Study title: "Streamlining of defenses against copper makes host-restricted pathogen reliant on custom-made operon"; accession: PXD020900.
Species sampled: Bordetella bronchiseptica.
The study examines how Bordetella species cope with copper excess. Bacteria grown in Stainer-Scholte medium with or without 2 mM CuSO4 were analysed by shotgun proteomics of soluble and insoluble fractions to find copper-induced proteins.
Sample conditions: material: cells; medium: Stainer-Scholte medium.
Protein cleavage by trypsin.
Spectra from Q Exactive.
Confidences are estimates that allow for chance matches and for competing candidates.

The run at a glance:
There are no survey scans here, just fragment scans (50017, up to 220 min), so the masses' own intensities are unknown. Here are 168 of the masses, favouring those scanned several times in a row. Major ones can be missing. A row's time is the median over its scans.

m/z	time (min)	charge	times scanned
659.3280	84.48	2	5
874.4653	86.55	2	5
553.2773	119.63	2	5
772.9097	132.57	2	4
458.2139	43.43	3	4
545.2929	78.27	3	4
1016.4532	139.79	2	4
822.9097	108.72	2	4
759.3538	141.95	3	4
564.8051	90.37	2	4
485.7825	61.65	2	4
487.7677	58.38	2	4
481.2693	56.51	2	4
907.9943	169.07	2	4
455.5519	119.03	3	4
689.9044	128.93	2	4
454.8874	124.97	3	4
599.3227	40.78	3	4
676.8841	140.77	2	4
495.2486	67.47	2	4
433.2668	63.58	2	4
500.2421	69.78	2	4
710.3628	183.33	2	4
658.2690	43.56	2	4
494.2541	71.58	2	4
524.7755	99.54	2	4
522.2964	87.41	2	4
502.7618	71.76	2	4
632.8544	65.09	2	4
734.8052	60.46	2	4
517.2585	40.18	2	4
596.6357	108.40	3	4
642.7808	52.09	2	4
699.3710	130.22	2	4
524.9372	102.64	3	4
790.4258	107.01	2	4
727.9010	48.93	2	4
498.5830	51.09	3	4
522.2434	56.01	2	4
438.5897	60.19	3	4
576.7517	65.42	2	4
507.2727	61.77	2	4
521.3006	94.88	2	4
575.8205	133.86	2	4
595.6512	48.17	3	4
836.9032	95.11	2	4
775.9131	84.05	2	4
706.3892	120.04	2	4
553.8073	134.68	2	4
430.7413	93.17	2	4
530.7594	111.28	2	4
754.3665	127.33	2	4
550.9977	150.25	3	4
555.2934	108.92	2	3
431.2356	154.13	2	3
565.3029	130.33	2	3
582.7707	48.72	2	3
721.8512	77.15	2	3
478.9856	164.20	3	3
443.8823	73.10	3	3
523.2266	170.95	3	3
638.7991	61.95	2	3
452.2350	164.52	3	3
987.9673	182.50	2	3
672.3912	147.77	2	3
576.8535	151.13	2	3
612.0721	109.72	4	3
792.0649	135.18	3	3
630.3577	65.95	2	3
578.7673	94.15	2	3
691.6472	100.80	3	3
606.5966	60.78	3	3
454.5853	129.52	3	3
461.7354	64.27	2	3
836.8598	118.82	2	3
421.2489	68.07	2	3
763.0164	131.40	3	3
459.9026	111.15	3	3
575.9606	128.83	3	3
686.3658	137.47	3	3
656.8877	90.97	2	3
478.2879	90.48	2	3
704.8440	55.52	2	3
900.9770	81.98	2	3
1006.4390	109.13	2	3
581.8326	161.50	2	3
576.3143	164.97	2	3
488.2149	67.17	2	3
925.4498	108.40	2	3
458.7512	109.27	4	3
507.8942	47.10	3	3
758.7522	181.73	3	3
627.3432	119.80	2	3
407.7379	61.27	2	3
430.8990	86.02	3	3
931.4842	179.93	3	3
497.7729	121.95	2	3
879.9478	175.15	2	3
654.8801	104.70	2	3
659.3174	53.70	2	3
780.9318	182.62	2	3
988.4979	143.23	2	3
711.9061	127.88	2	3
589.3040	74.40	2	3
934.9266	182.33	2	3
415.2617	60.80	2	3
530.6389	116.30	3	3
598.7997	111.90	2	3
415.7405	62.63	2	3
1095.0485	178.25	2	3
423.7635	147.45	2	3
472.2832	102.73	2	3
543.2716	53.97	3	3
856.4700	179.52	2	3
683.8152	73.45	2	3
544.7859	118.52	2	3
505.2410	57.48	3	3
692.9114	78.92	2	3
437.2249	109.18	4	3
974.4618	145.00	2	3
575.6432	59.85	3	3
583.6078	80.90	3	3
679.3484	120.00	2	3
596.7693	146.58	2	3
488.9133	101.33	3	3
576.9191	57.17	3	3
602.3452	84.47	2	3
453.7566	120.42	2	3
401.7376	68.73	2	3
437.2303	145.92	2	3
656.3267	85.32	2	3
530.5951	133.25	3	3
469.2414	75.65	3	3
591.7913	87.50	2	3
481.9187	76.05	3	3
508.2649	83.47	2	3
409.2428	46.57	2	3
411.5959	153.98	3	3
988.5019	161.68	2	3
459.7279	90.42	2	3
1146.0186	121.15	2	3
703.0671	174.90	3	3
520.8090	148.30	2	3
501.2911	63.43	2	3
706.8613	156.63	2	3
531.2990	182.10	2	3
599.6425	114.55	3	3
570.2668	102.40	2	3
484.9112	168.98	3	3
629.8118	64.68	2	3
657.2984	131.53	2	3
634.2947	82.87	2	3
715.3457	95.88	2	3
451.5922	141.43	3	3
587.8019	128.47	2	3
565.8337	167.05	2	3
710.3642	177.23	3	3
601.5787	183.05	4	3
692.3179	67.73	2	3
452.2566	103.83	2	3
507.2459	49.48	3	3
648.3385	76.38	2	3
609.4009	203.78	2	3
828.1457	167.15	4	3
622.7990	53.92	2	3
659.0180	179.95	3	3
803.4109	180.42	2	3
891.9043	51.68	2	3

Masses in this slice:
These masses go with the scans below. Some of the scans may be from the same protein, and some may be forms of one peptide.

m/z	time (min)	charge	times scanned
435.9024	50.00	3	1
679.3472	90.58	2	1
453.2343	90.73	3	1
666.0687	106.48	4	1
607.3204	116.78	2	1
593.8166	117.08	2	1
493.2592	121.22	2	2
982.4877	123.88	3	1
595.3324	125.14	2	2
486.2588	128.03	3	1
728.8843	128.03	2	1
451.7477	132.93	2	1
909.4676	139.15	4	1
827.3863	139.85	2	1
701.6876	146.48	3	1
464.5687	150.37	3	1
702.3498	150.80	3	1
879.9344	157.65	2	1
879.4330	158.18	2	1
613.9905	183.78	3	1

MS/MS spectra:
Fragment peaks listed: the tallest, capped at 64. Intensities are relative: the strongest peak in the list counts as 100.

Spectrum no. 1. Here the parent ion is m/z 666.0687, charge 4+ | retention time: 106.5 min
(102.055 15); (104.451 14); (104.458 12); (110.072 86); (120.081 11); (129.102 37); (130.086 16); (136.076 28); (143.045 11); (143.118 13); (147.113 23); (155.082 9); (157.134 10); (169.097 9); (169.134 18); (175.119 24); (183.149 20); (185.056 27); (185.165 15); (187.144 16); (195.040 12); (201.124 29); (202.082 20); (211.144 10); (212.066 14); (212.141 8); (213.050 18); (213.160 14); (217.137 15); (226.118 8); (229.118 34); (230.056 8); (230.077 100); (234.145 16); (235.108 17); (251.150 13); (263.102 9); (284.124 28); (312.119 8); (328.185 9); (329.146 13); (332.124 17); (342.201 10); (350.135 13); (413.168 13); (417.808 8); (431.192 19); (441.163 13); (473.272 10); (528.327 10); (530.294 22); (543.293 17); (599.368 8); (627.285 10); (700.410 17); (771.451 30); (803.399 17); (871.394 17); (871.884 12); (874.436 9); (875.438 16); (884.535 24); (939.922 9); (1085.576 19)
Marked peaks:
y1 +K: 147.113
y2 +S: 234.145
y5 +PAA: 473.272
y6 +G: 530.294
y17++: 871.394
y18++ +H: 939.922
b2 +DN: 230.077
b3 +V: 329.146
y1-H2O: 129.102
y1-NH3: 130.086
b2-H2O: 212.066
b2-NH3: 213.050
b3-NH3: 312.119
b4-NH3: 441.163
a2: 202.082
GPA internal: 226.118
VEV internal: 328.185
EVL internal: 342.201
E immonium: 102.055
H immonium: 110.072
Rank 1: DNVEVLLHDDDVDRTSNGHGPAASK
How sure: 0.90
Probable second peptide in the scan: DFSVIATAPQKR [z=2] - y1 175.119, b2 263.102, b3 350.135, y4 528.327, y5 599.368, y6 700.410, y7 771.451, y8 884.535

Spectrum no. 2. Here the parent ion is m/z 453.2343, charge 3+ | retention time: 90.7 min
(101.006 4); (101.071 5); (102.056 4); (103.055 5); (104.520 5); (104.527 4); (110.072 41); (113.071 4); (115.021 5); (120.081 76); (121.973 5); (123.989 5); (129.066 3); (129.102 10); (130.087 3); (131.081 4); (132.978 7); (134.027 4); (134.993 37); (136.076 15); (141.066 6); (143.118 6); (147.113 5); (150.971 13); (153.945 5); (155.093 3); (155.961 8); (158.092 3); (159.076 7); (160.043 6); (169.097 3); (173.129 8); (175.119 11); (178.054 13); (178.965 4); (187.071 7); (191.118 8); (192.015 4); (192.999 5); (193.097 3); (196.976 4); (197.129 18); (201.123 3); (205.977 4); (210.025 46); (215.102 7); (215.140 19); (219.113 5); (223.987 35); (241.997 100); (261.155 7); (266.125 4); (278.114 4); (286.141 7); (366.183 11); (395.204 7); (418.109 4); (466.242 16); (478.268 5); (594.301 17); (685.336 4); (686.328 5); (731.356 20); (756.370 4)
Marked peaks:
y1 +R: 175.119
y3 +GY: 395.204
y4 +A: 466.242
y5 +Q: 594.301
y6 +H: 731.356
y6++: 366.183
y1-NH3: 158.092
a1: 102.056
a2: 215.140
VDA internal: 286.141
Q immonium: 101.071
H immonium: 110.072
Y immonium: 136.076
Rank 1: ELVDAVHQAGYR
How sure: 0.90

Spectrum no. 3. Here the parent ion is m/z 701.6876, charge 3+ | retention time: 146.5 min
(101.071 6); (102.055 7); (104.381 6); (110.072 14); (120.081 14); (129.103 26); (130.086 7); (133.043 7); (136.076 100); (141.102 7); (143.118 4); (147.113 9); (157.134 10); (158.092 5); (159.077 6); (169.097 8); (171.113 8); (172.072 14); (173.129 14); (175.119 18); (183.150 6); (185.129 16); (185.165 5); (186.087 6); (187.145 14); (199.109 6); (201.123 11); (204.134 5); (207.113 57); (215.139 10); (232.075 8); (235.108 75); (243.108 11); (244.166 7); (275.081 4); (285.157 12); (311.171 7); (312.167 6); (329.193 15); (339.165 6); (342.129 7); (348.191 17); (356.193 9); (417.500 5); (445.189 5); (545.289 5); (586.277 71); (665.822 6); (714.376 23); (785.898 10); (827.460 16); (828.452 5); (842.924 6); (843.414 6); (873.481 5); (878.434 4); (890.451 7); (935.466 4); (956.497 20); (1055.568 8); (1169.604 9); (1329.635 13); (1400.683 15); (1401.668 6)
Marked peaks:
y1 +R: 175.119
y3 +PG: 329.193
y5 +PC[Carbamidomethyl]: 586.277
y6 +K: 714.376
y7 +I: 827.460
y8 +E: 956.497
y9 +V: 1055.568
y10 +N: 1169.604
y11 +C[Carbamidomethyl]: 1329.635
y12 +A: 1400.683
y14++ +GI: 785.898
y15++ +N: 842.924
y16++ +A: 878.434
b2 +YA: 235.108
b3 +L: 348.191
y1-NH3: 158.092
y3-NH3: 312.167
a2: 207.113
GI-CO internal: 143.118
AL-CO internal: 157.134
GI internal: 171.113
NG internal: 172.072
AL internal: 185.129
AN internal: 186.087
AC[Carbamidomethyl] internal: 232.075
ANG internal: 243.108
C[Carbamidomethyl]N internal: 275.081
NGI internal: 285.157
LANG internal: 356.193
AC[Carbamidomethyl]NV internal: 445.189
E immonium: 102.055
C(cam) immonium: 133.043
Y immonium: 136.076
Rank 1: YALANGIAC[Carbamidomethyl]NVEIKPC[Carbamidomethyl]PGR
How sure: 0.99

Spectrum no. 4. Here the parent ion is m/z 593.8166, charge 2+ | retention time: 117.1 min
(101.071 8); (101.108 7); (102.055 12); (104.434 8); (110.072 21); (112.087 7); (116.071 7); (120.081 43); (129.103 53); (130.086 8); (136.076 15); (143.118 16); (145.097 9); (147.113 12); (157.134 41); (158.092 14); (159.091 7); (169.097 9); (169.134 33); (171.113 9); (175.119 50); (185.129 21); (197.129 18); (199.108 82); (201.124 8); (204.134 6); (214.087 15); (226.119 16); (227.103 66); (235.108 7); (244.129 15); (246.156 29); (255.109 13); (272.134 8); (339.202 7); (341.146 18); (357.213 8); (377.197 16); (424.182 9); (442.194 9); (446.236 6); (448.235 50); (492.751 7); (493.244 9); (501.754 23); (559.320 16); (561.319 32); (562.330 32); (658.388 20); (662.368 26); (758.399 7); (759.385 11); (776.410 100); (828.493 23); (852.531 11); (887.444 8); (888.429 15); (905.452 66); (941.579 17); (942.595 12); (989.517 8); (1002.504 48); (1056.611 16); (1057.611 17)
Marked peaks:
y1 +R: 175.119
y3 +AM: 377.197
y4 +A: 448.235
y5 +L: 561.319
y6 +T: 662.368
y7 +N: 776.410
y8 +E: 905.452
y9 +P: 1002.504
y9++: 501.754
b2 +LA: 185.129
y1-NH3: 158.092
y7-H2O: 758.399
y7-NH3: 759.385
y8-H2O: 887.444
y8-NH3: 888.429
y9-H2O++: 492.751
y9-NH3++: 493.244
a2: 157.134
AP internal: 169.097
PE-CO internal: 199.108
PE internal: 227.103
PEN internal: 341.146
PENT internal: 442.194
E immonium: 102.055
R-NH3 immonium: 112.087
Rank 1: LAPENTLAAMR
How sure: 0.99
Probable second peptide in the scan: KDLGLVLAEAR [z=2] - b2 244.129, y2 246.156, b3 357.213, y4 446.236, y5 559.320, y6 658.388, y8 828.493, y9 941.579, y10 1056.611

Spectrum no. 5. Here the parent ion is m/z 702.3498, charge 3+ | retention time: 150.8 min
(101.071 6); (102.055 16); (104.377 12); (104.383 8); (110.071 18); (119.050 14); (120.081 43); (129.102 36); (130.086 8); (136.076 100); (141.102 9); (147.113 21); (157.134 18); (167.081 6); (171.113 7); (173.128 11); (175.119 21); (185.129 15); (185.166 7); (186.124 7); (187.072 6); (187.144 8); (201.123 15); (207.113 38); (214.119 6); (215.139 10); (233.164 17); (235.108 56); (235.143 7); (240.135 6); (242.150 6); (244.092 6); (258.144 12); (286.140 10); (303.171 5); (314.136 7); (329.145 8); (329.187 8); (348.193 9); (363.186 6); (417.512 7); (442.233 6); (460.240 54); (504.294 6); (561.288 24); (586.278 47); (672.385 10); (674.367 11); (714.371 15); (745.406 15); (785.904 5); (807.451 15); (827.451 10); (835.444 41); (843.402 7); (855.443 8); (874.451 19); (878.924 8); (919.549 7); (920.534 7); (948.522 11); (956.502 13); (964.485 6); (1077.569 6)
Marked peaks:
y1 +R: 175.119
y3 +PG: 329.187
y5 +PC[Carbamidomethyl]: 586.278
y6 +K: 714.371
y7 +I: 827.451
y8 +E: 956.502
y14++: 785.904
y15++ +N[Deamidated]: 843.402
y16++ +A: 878.924
b2 +YA: 235.108
b3 +L: 348.193
a2: 207.113
GIA internal: 242.150
AN[Deamidated]G internal: 244.092
N[Deamidated]GI internal: 286.140
E immonium: 102.055
Y immonium: 136.076
Rank 1: YALAN[Deamidated]GIAC[Carbamidomethyl]NVEIKPC[Carbamidomethyl]PGR at M+1
How sure: 0.85

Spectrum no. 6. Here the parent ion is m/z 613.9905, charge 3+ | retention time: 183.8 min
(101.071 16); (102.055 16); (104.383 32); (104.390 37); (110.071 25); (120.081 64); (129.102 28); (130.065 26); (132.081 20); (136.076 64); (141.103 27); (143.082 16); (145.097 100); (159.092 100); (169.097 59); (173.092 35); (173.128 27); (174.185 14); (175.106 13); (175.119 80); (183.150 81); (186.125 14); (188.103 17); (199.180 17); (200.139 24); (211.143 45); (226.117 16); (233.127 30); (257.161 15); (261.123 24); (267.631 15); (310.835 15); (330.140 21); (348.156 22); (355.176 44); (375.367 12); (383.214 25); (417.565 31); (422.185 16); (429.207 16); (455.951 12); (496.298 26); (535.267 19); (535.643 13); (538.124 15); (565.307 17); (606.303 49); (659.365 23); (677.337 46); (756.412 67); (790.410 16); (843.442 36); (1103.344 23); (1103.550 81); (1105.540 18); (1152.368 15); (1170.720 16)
Marked peaks:
y1 +R: 175.119
y3 +AH: 383.214
y4 +I: 496.298
y5 +Y: 659.365
y6 +P: 756.412
y7 +S: 843.442
y9 +PY: 1103.550
b2 +TA: 173.092
a2: 145.097
PYS internal: 348.156
PAW internal: 355.176
H immonium: 110.071
Y immonium: 136.076
W immonium: 159.092
Rank 1: TAPLPAWPYSPYIAHR
How sure: 0.99

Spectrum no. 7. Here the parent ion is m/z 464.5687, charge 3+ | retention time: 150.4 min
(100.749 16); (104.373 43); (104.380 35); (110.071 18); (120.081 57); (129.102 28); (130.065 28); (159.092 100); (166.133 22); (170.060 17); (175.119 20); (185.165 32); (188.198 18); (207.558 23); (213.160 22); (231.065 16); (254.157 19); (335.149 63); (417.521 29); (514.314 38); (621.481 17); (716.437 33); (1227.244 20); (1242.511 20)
Marked peaks:
y1 +R: 175.119
y2 +C[Carbamidomethyl]: 335.149
b2 +RP: 254.157
b4 +LF: 514.314
F immonium: 120.081
W immonium: 159.092
Rank 1: RPLFWLEDC[Carbamidomethyl]R
How sure: 0.75

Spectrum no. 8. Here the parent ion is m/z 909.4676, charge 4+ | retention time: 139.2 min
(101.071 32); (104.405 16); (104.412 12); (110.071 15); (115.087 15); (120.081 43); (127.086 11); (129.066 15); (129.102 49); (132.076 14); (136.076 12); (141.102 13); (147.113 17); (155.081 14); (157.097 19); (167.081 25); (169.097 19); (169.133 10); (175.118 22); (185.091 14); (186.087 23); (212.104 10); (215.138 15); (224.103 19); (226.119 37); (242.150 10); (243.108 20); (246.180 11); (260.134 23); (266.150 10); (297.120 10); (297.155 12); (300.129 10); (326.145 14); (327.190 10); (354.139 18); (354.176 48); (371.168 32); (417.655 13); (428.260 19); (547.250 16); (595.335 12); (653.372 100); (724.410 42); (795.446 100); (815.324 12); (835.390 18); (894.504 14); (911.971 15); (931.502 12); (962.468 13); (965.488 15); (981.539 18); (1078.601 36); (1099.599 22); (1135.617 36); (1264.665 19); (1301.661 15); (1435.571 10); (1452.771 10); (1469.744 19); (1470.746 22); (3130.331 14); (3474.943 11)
Marked peaks: none
Rank 1: unidentified

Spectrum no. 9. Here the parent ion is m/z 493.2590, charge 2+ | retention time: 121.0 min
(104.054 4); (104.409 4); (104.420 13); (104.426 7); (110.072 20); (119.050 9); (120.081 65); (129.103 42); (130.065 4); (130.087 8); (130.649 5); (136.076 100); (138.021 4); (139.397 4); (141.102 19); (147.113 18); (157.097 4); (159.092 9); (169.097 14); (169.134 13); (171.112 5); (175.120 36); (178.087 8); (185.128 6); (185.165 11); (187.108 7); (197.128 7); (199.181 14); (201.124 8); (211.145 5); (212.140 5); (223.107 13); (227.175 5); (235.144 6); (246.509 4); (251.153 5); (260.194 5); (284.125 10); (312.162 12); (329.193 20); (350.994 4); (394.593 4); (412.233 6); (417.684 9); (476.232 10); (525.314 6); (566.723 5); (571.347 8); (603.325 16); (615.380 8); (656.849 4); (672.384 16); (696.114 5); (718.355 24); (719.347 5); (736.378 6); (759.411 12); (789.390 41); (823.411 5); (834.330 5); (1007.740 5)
Marked peaks:
y1 +R: 175.120
y4 +WLE: 603.325
y5 +D: 718.355
y6 +A: 789.390
b2 +VP: 197.128
a2: 169.134
W immonium: 159.092
Rank 1: VPADWLER
How sure: 0.95
Probable second peptide in the scan: YSFLM[Oxidation]PGR [z=2] - y3 329.193, y4 476.232, y6 736.378, y7 823.411

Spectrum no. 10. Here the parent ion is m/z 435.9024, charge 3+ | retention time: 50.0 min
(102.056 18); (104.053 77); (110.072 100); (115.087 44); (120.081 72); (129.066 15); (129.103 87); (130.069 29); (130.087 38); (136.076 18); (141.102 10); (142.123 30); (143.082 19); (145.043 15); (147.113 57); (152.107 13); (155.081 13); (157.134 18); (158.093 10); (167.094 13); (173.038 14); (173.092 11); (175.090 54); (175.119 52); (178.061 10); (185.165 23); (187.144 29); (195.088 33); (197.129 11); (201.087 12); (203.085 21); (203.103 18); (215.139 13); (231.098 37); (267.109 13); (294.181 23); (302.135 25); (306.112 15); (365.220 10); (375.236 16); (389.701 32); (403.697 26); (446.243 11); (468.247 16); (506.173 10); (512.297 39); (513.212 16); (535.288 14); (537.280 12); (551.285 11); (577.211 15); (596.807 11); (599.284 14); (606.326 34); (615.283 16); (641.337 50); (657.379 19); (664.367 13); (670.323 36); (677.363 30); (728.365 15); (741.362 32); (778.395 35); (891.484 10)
Marked peaks:
y1 +R: 175.119
y3 +SI: 375.236
y4 +H: 512.297
y5 +E: 641.337
y6 +H: 778.395
y6++: 389.701
y7 +L: 891.484
y7++: 446.243
y10++ +TEA: 596.807
b2 +LT: 215.139
y1-NH3: 158.093
y9-H2O++: 537.280
b2-H2O: 197.129
a2: 187.144
TEA internal: 302.135
E immonium: 102.056
H immonium: 110.072
Rank 1: LTEALHEHSIR
How sure: 0.99
Probable second peptide in the scan: MAASM[Oxidation]AFK [z=2] - y1 147.113, b2 203.085, y2 294.181, y3 365.220, y5 599.284, y6 670.323, y7 741.362

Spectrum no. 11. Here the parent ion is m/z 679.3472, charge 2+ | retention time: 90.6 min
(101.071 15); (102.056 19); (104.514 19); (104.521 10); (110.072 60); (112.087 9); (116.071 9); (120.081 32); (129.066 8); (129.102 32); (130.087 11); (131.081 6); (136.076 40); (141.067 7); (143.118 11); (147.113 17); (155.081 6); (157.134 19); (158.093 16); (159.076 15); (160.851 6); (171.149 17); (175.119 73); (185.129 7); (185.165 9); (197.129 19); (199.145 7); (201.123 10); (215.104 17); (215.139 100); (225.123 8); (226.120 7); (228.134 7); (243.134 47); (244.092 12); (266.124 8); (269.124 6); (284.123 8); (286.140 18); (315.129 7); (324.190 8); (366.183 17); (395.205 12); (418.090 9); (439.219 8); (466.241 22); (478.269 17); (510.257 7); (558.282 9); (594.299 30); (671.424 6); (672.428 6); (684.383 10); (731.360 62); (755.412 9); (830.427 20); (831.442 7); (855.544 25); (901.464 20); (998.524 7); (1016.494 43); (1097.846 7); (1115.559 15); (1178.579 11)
Same neutral mass as scan 2, in a different charge state and at about the same time. Recurring here: scan 2's y1, y3, y4, y5, y6 and y6++.
Marked peaks:
y1 +R: 175.119
y3 +GY: 395.205
y4 +A: 466.241
y5 +Q: 594.299
y6 +H: 731.360
y6++: 366.183
y7 +V: 830.427
y8 +A: 901.464
y9 +D: 1016.494
y10 +V: 1115.559
y10++: 558.282
b2 +EL: 243.134
y1-NH3: 158.093
b2-H2O: 225.123
b3-H2O: 324.190
b4-H2O: 439.219
b5-H2O: 510.257
a1: 102.056
a2: 215.139
AG internal: 129.066
VD internal: 215.104
HQ internal: 266.124
VDA internal: 286.140
Q immonium: 101.071
H immonium: 110.072
R-NH3 immonium: 112.087
Y immonium: 136.076
Rank 1: ELVDAVHQAGYR
How sure: 0.99

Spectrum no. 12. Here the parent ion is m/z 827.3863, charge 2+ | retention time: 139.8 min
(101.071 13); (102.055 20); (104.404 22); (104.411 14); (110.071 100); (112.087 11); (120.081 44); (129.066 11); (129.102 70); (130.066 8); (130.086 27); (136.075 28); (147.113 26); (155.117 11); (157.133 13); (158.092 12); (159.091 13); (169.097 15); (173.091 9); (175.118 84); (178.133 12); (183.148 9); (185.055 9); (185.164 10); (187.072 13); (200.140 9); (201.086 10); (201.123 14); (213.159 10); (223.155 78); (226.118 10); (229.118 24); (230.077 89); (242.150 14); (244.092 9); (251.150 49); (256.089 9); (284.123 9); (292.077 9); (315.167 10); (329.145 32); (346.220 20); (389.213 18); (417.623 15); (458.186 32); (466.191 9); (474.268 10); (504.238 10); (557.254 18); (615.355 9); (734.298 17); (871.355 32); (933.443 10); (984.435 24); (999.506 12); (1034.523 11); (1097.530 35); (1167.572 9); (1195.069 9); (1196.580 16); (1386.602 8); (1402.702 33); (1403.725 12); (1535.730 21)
Marked peaks:
y1 +R: 175.118
y3 +VD: 389.213
y4 +D: 504.238
y6 +DD: 734.298
y7 +H: 871.355
y8 +L: 984.435
y9 +L: 1097.530
y10 +V: 1196.580
b2 +DN: 230.077
b3 +V: 329.145
b4 +E: 458.186
b5 +V: 557.254
y1-NH3: 158.092
E immonium: 102.055
H immonium: 110.071
R-NH3 immonium: 112.087
Rank 1: DNVEVLLHDDDVDR
How sure: 0.99

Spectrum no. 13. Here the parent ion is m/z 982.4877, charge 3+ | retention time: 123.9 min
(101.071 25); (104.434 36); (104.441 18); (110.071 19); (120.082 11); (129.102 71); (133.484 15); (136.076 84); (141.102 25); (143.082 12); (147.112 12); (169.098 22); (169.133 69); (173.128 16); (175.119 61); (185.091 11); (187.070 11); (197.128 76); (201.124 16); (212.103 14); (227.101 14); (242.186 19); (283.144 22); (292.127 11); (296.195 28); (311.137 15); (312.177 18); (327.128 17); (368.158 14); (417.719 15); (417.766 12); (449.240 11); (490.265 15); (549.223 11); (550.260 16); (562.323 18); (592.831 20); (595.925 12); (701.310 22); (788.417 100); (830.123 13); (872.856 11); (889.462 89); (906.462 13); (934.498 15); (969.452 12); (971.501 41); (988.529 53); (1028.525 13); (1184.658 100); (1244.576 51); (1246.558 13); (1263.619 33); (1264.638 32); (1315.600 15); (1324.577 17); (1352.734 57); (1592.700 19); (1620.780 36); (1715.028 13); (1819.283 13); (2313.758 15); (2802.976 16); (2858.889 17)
Marked peaks: none
Rank 1: not identified

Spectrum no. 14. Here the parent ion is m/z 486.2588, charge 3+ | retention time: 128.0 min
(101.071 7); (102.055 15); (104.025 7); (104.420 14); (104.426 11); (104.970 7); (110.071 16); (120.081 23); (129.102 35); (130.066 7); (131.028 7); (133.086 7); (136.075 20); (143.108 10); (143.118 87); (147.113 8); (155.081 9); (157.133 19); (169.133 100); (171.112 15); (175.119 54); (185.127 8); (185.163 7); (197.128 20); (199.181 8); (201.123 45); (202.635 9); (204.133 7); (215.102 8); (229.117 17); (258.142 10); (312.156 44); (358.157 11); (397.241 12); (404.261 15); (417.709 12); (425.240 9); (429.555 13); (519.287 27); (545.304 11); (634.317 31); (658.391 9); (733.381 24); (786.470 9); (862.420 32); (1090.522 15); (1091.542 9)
Marked peaks:
y1 +R: 175.119
y3 +TK: 404.261
y3++: 202.635
y4 +D: 519.287
y5 +D: 634.317
y6 +V: 733.381
y7 +E: 862.420
y9 +DI: 1090.522
y11+++ +PV: 429.555
b2 +GL: 171.112
a2: 143.118
PVD internal: 312.156
DIE internal: 358.157
LPVD internal: 425.240
E immonium: 102.055
Rank 1: GLPVDIEVDDTKR
How sure: 0.99

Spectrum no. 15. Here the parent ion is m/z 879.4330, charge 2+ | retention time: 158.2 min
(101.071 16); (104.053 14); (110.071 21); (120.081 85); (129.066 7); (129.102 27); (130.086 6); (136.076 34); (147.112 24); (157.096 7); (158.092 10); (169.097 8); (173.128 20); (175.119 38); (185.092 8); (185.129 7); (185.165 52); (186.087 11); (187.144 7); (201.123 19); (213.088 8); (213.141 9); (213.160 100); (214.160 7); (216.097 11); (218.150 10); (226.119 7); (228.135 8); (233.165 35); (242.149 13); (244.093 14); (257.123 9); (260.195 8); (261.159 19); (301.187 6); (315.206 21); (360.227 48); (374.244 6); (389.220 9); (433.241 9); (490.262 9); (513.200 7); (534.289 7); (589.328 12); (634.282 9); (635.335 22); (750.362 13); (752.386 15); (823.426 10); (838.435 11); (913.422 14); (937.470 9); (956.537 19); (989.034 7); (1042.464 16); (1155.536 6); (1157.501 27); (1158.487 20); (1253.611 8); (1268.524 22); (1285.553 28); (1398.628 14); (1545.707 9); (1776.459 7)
Marked peaks:
y1 +K: 147.112
y2 +A: 218.150
y4 +NT: 433.241
y5 +T: 534.289
y6 +T: 635.335
y7 +D: 750.362
y8 +Y: 913.422
y9 +E: 1042.464
y10 +D: 1157.501
y11 +Q: 1285.553
y12 +I: 1398.628
y13 +F: 1545.707
b2 +VL: 213.160
b3 +F: 360.227
y1-H2O: 129.102
y1-NH3: 130.086
y2-NH3: 201.123
y3-H2O: 301.187
y11-NH3: 1268.524
y11-H2O++: 634.282
a2: 185.165
TN internal: 216.097
LF-CO internal: 233.165
IQ internal: 242.149
QD internal: 244.093
LF internal: 261.159
LFI internal: 374.244
FIQ internal: 389.220
Q immonium: 101.071
F immonium: 120.081
Y immonium: 136.076
Rank 1: VLFIQDEYDTTNTAK
How sure: 0.99

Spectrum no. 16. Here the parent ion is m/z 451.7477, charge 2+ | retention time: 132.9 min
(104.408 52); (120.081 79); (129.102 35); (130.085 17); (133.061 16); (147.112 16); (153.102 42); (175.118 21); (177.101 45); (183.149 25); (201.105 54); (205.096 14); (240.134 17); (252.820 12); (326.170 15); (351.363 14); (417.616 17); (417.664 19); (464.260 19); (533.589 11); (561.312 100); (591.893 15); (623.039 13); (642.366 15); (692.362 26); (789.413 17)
Marked peaks:
y1 +R: 175.118
y4 +AAF: 464.260
y5 +P: 561.312
y7 +PM: 789.413
a2: 183.149
PAA internal: 240.134
F immonium: 120.081
Rank 1: IPMPAAFR
How sure: 0.95

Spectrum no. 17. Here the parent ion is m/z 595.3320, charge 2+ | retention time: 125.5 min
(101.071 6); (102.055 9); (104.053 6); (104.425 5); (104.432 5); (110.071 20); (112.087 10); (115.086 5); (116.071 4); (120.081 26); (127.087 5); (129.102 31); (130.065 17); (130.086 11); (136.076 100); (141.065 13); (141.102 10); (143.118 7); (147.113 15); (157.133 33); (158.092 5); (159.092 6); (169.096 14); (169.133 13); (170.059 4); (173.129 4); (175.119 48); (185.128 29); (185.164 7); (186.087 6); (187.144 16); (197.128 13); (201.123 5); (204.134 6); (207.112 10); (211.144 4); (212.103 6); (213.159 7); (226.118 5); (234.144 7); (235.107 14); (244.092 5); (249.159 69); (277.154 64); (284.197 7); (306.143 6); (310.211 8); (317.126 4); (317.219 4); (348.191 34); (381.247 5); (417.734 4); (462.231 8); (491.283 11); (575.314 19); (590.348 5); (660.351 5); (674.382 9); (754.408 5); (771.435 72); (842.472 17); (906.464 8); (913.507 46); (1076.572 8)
Marked peaks:
y1 +R: 175.119
y4 +ATD: 462.231
y5 +L: 575.314
y6 +V: 674.382
y7 +P: 771.435
y8 +A: 842.472
y9 +A: 913.507
y10 +Y: 1076.572
b2 +IY: 277.154
b3 +A: 348.191
y1-NH3: 158.092
y7-NH3: 754.408
a2: 249.159
AP-CO internal: 141.102
LA-CO internal: 157.133
AP internal: 169.096
PV-CO internal: 169.133
LA internal: 185.128
VL-CO internal: 185.164
PV internal: 197.128
YA-CO internal: 207.112
VL internal: 213.159
YA internal: 235.107
VLA internal: 284.197
YAA internal: 306.143
PVL internal: 310.211
APVL internal: 381.247
R-NH3 immonium: 112.087
Y immonium: 136.076
Rank 1: IYAAPVLATDR
How sure: 0.99

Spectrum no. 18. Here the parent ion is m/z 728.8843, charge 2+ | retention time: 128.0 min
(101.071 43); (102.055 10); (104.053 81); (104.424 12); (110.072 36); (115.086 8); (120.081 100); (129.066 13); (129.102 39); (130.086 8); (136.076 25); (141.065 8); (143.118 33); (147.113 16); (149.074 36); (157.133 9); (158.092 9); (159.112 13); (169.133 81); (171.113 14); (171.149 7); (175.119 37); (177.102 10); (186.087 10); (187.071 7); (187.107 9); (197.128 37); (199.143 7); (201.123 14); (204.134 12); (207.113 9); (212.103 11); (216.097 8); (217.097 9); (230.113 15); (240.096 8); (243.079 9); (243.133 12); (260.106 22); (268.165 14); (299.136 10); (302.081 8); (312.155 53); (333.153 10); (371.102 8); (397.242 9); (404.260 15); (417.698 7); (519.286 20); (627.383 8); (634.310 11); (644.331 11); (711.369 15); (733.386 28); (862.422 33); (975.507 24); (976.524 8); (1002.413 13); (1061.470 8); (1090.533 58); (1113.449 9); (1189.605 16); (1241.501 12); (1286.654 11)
The same neutral mass as scan 14, in a different charge state and at about the same time. Shared peaks include scan 14's b2, y1, y3, y4, y5, y6, y7 and y9.
Marked peaks:
y1 +R: 175.119
y3 +TK: 404.260
y4 +D: 519.286
y5 +D: 634.310
y6 +V: 733.386
y7 +E: 862.422
y8 +I: 975.507
y9 +D: 1090.533
y10 +V: 1189.605
y11 +P: 1286.654
b2 +GL: 171.113
b3 +P: 268.165
y1-NH3: 158.092
a2: 143.118
PVD internal: 312.155
E immonium: 102.055
Rank 1: GLPVDIEVDDTKR
How sure: 0.99

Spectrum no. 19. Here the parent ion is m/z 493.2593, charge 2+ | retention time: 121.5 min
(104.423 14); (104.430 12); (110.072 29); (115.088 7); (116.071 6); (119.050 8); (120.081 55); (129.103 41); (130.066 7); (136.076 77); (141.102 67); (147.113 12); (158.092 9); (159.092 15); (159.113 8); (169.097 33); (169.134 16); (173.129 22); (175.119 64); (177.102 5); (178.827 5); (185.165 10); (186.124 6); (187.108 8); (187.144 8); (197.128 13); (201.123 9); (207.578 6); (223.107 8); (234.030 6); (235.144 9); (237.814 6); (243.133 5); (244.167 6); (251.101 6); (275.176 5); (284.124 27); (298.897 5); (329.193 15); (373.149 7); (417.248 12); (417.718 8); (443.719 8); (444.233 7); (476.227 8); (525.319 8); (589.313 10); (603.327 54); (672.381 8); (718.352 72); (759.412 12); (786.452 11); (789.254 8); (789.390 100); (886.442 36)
Same precursor as scan 9. Shared peaks include scan 9's b2, y1, y4, y5 and y6.
Marked peaks:
y1 +R: 175.119
y3 +LE: 417.248
y4 +W: 603.327
y5 +D: 718.352
y6 +A: 789.390
y7 +P: 886.442
y7++: 443.719
b2 +VP: 197.128
y1-NH3: 158.092
a2: 169.134
PAD internal: 284.124
ADW internal: 373.149
W immonium: 159.092
Rank 1: VPADWLER
How sure: 0.99

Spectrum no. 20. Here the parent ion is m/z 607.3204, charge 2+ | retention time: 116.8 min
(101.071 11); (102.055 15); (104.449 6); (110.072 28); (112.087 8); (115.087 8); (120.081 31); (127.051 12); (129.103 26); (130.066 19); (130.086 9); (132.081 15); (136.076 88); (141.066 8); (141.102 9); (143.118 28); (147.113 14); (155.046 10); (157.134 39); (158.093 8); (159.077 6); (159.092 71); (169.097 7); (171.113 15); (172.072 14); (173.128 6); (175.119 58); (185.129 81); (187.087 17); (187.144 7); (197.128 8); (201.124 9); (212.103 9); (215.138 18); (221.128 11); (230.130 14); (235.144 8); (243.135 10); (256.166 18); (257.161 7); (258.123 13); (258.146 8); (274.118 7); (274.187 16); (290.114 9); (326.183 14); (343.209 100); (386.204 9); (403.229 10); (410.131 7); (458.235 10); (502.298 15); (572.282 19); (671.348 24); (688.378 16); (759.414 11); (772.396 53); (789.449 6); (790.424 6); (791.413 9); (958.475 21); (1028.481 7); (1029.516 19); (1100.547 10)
Marked peaks:
y1 +R: 175.119
y3 +PA: 343.209
y4 +D: 458.235
y5 +N: 572.282
y6 +V: 671.348
y7 +T: 772.396
y8 +W: 958.475
y9 +A: 1029.516
y10 +A: 1100.547
b2 +IA: 185.129
b3 +A: 256.166
y1-NH3: 158.093
y3-NH3: 326.183
a2: 157.134
PA-CO internal: 141.102
PA internal: 169.097
TV-CO internal: 173.128
TV internal: 201.124
AW-CO internal: 230.130
AW internal: 258.123
R-NH3 immonium: 112.087
W immonium: 159.092
Rank 1: IAAWTVNDPAR
How sure: 0.99

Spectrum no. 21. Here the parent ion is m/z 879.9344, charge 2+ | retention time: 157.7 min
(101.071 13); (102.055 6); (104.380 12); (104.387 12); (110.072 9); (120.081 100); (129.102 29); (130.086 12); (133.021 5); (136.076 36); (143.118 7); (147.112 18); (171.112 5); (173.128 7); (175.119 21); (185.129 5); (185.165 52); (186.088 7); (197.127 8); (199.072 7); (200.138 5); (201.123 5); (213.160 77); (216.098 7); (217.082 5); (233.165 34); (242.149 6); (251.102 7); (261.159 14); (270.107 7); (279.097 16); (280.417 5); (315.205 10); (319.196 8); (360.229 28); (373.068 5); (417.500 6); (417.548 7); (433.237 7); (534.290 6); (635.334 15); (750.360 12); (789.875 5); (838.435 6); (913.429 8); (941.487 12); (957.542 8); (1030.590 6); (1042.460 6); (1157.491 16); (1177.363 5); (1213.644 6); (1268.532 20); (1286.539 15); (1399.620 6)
Marked peaks:
y1 +K: 147.112
y3 +TA: 319.196
y4 +N: 433.237
y5 +T: 534.290
y6 +T: 635.334
y7 +D: 750.360
y8 +Y: 913.429
y9 +E: 1042.460
y10 +D: 1157.491
b2 +VL: 213.160
b3 +F: 360.229
y1-H2O: 129.102
y1-NH3: 130.086
y2-H2O: 200.138
y2-NH3: 201.123
y11-NH3: 1268.532
a2: 185.165
DT-H2O internal: 199.072
TN internal: 216.098
DT internal: 217.082
LF-CO internal: 233.165
IQ internal: 242.149
YD-CO internal: 251.102
LF internal: 261.159
YD internal: 279.097
Q immonium: 101.071
E immonium: 102.055
F immonium: 120.081
Y immonium: 136.076
Rank 1: VLFIQDEYDTTNTAK at M+1
How sure: 0.50
Not ruled out: VLFIQ[Deamidated]DEYDTTNTAK [0.45]
A deamidated peptide is hard to tell from a heavier isotope of the unmodified one.

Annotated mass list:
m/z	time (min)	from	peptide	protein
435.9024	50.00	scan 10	LTEALHEHSIR	wbmK
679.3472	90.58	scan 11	ELVDAVHQAGYR	ugpQ
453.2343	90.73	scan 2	ELVDAVHQAGYR	ugpQ
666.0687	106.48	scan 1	DNVEVLLHDDDVDRTSNGHGPAASK	ugpQ
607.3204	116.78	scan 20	IAAWTVNDPAR	ugpQ
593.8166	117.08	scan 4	LAPENTLAAMR	ugpQ
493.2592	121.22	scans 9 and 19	VPADWLER	ugpQ
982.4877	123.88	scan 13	no label	-
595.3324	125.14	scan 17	IYAAPVLATDR	wbmK
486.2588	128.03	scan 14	GLPVDIEVDDTKR	wbmK
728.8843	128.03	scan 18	GLPVDIEVDDTKR	wbmK
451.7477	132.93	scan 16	IPMPAAFR	wbmK
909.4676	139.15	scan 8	no label	-
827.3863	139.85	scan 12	DNVEVLLHDDDVDR	ugpQ
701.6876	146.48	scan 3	YALANGIAC[Carbamidomethyl]NVEIKPC[Carbamidomethyl]PGR	ugpQ
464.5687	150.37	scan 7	RPLFWLEDC[Carbamidomethyl]R (uncertain)	wbmK, if the peptide is right
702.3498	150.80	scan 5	YALAN[Deamidated]GIAC[Carbamidomethyl]NVEIKPC[Carbamidomethyl]PGR at M+1	ugpQ
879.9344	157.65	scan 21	VLFIQDEYDTTNTAK at M+1 (uncertain)	wbmK
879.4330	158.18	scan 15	VLFIQDEYDTTNTAK	wbmK
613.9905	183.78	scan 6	TAPLPAWPYSPYIAHR	ugpQ

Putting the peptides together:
- Scans 1, 2, 3, 4, 5, 6, 9, 11, 12, 19 and 20: 8 peptides of Glycerophosphoryl diester phosphodiesterase (ugpQ, A0A0H3LNN7). These scans cover residues 2-17, 22-32, 51-75, 107-125, 177-184 and 203-225 of its 249 residues.
- Scans 10, 14, 15, 16, 17, 18 and 21: 5 peptides of Glycosyltransferase family 1 protein (wbmK, A0A0H3LGG6). These scans cover residues 87-97, 463-477, 572-584, 748-758 and 842-849 of its 866 residues. Scan 7 may belong here too.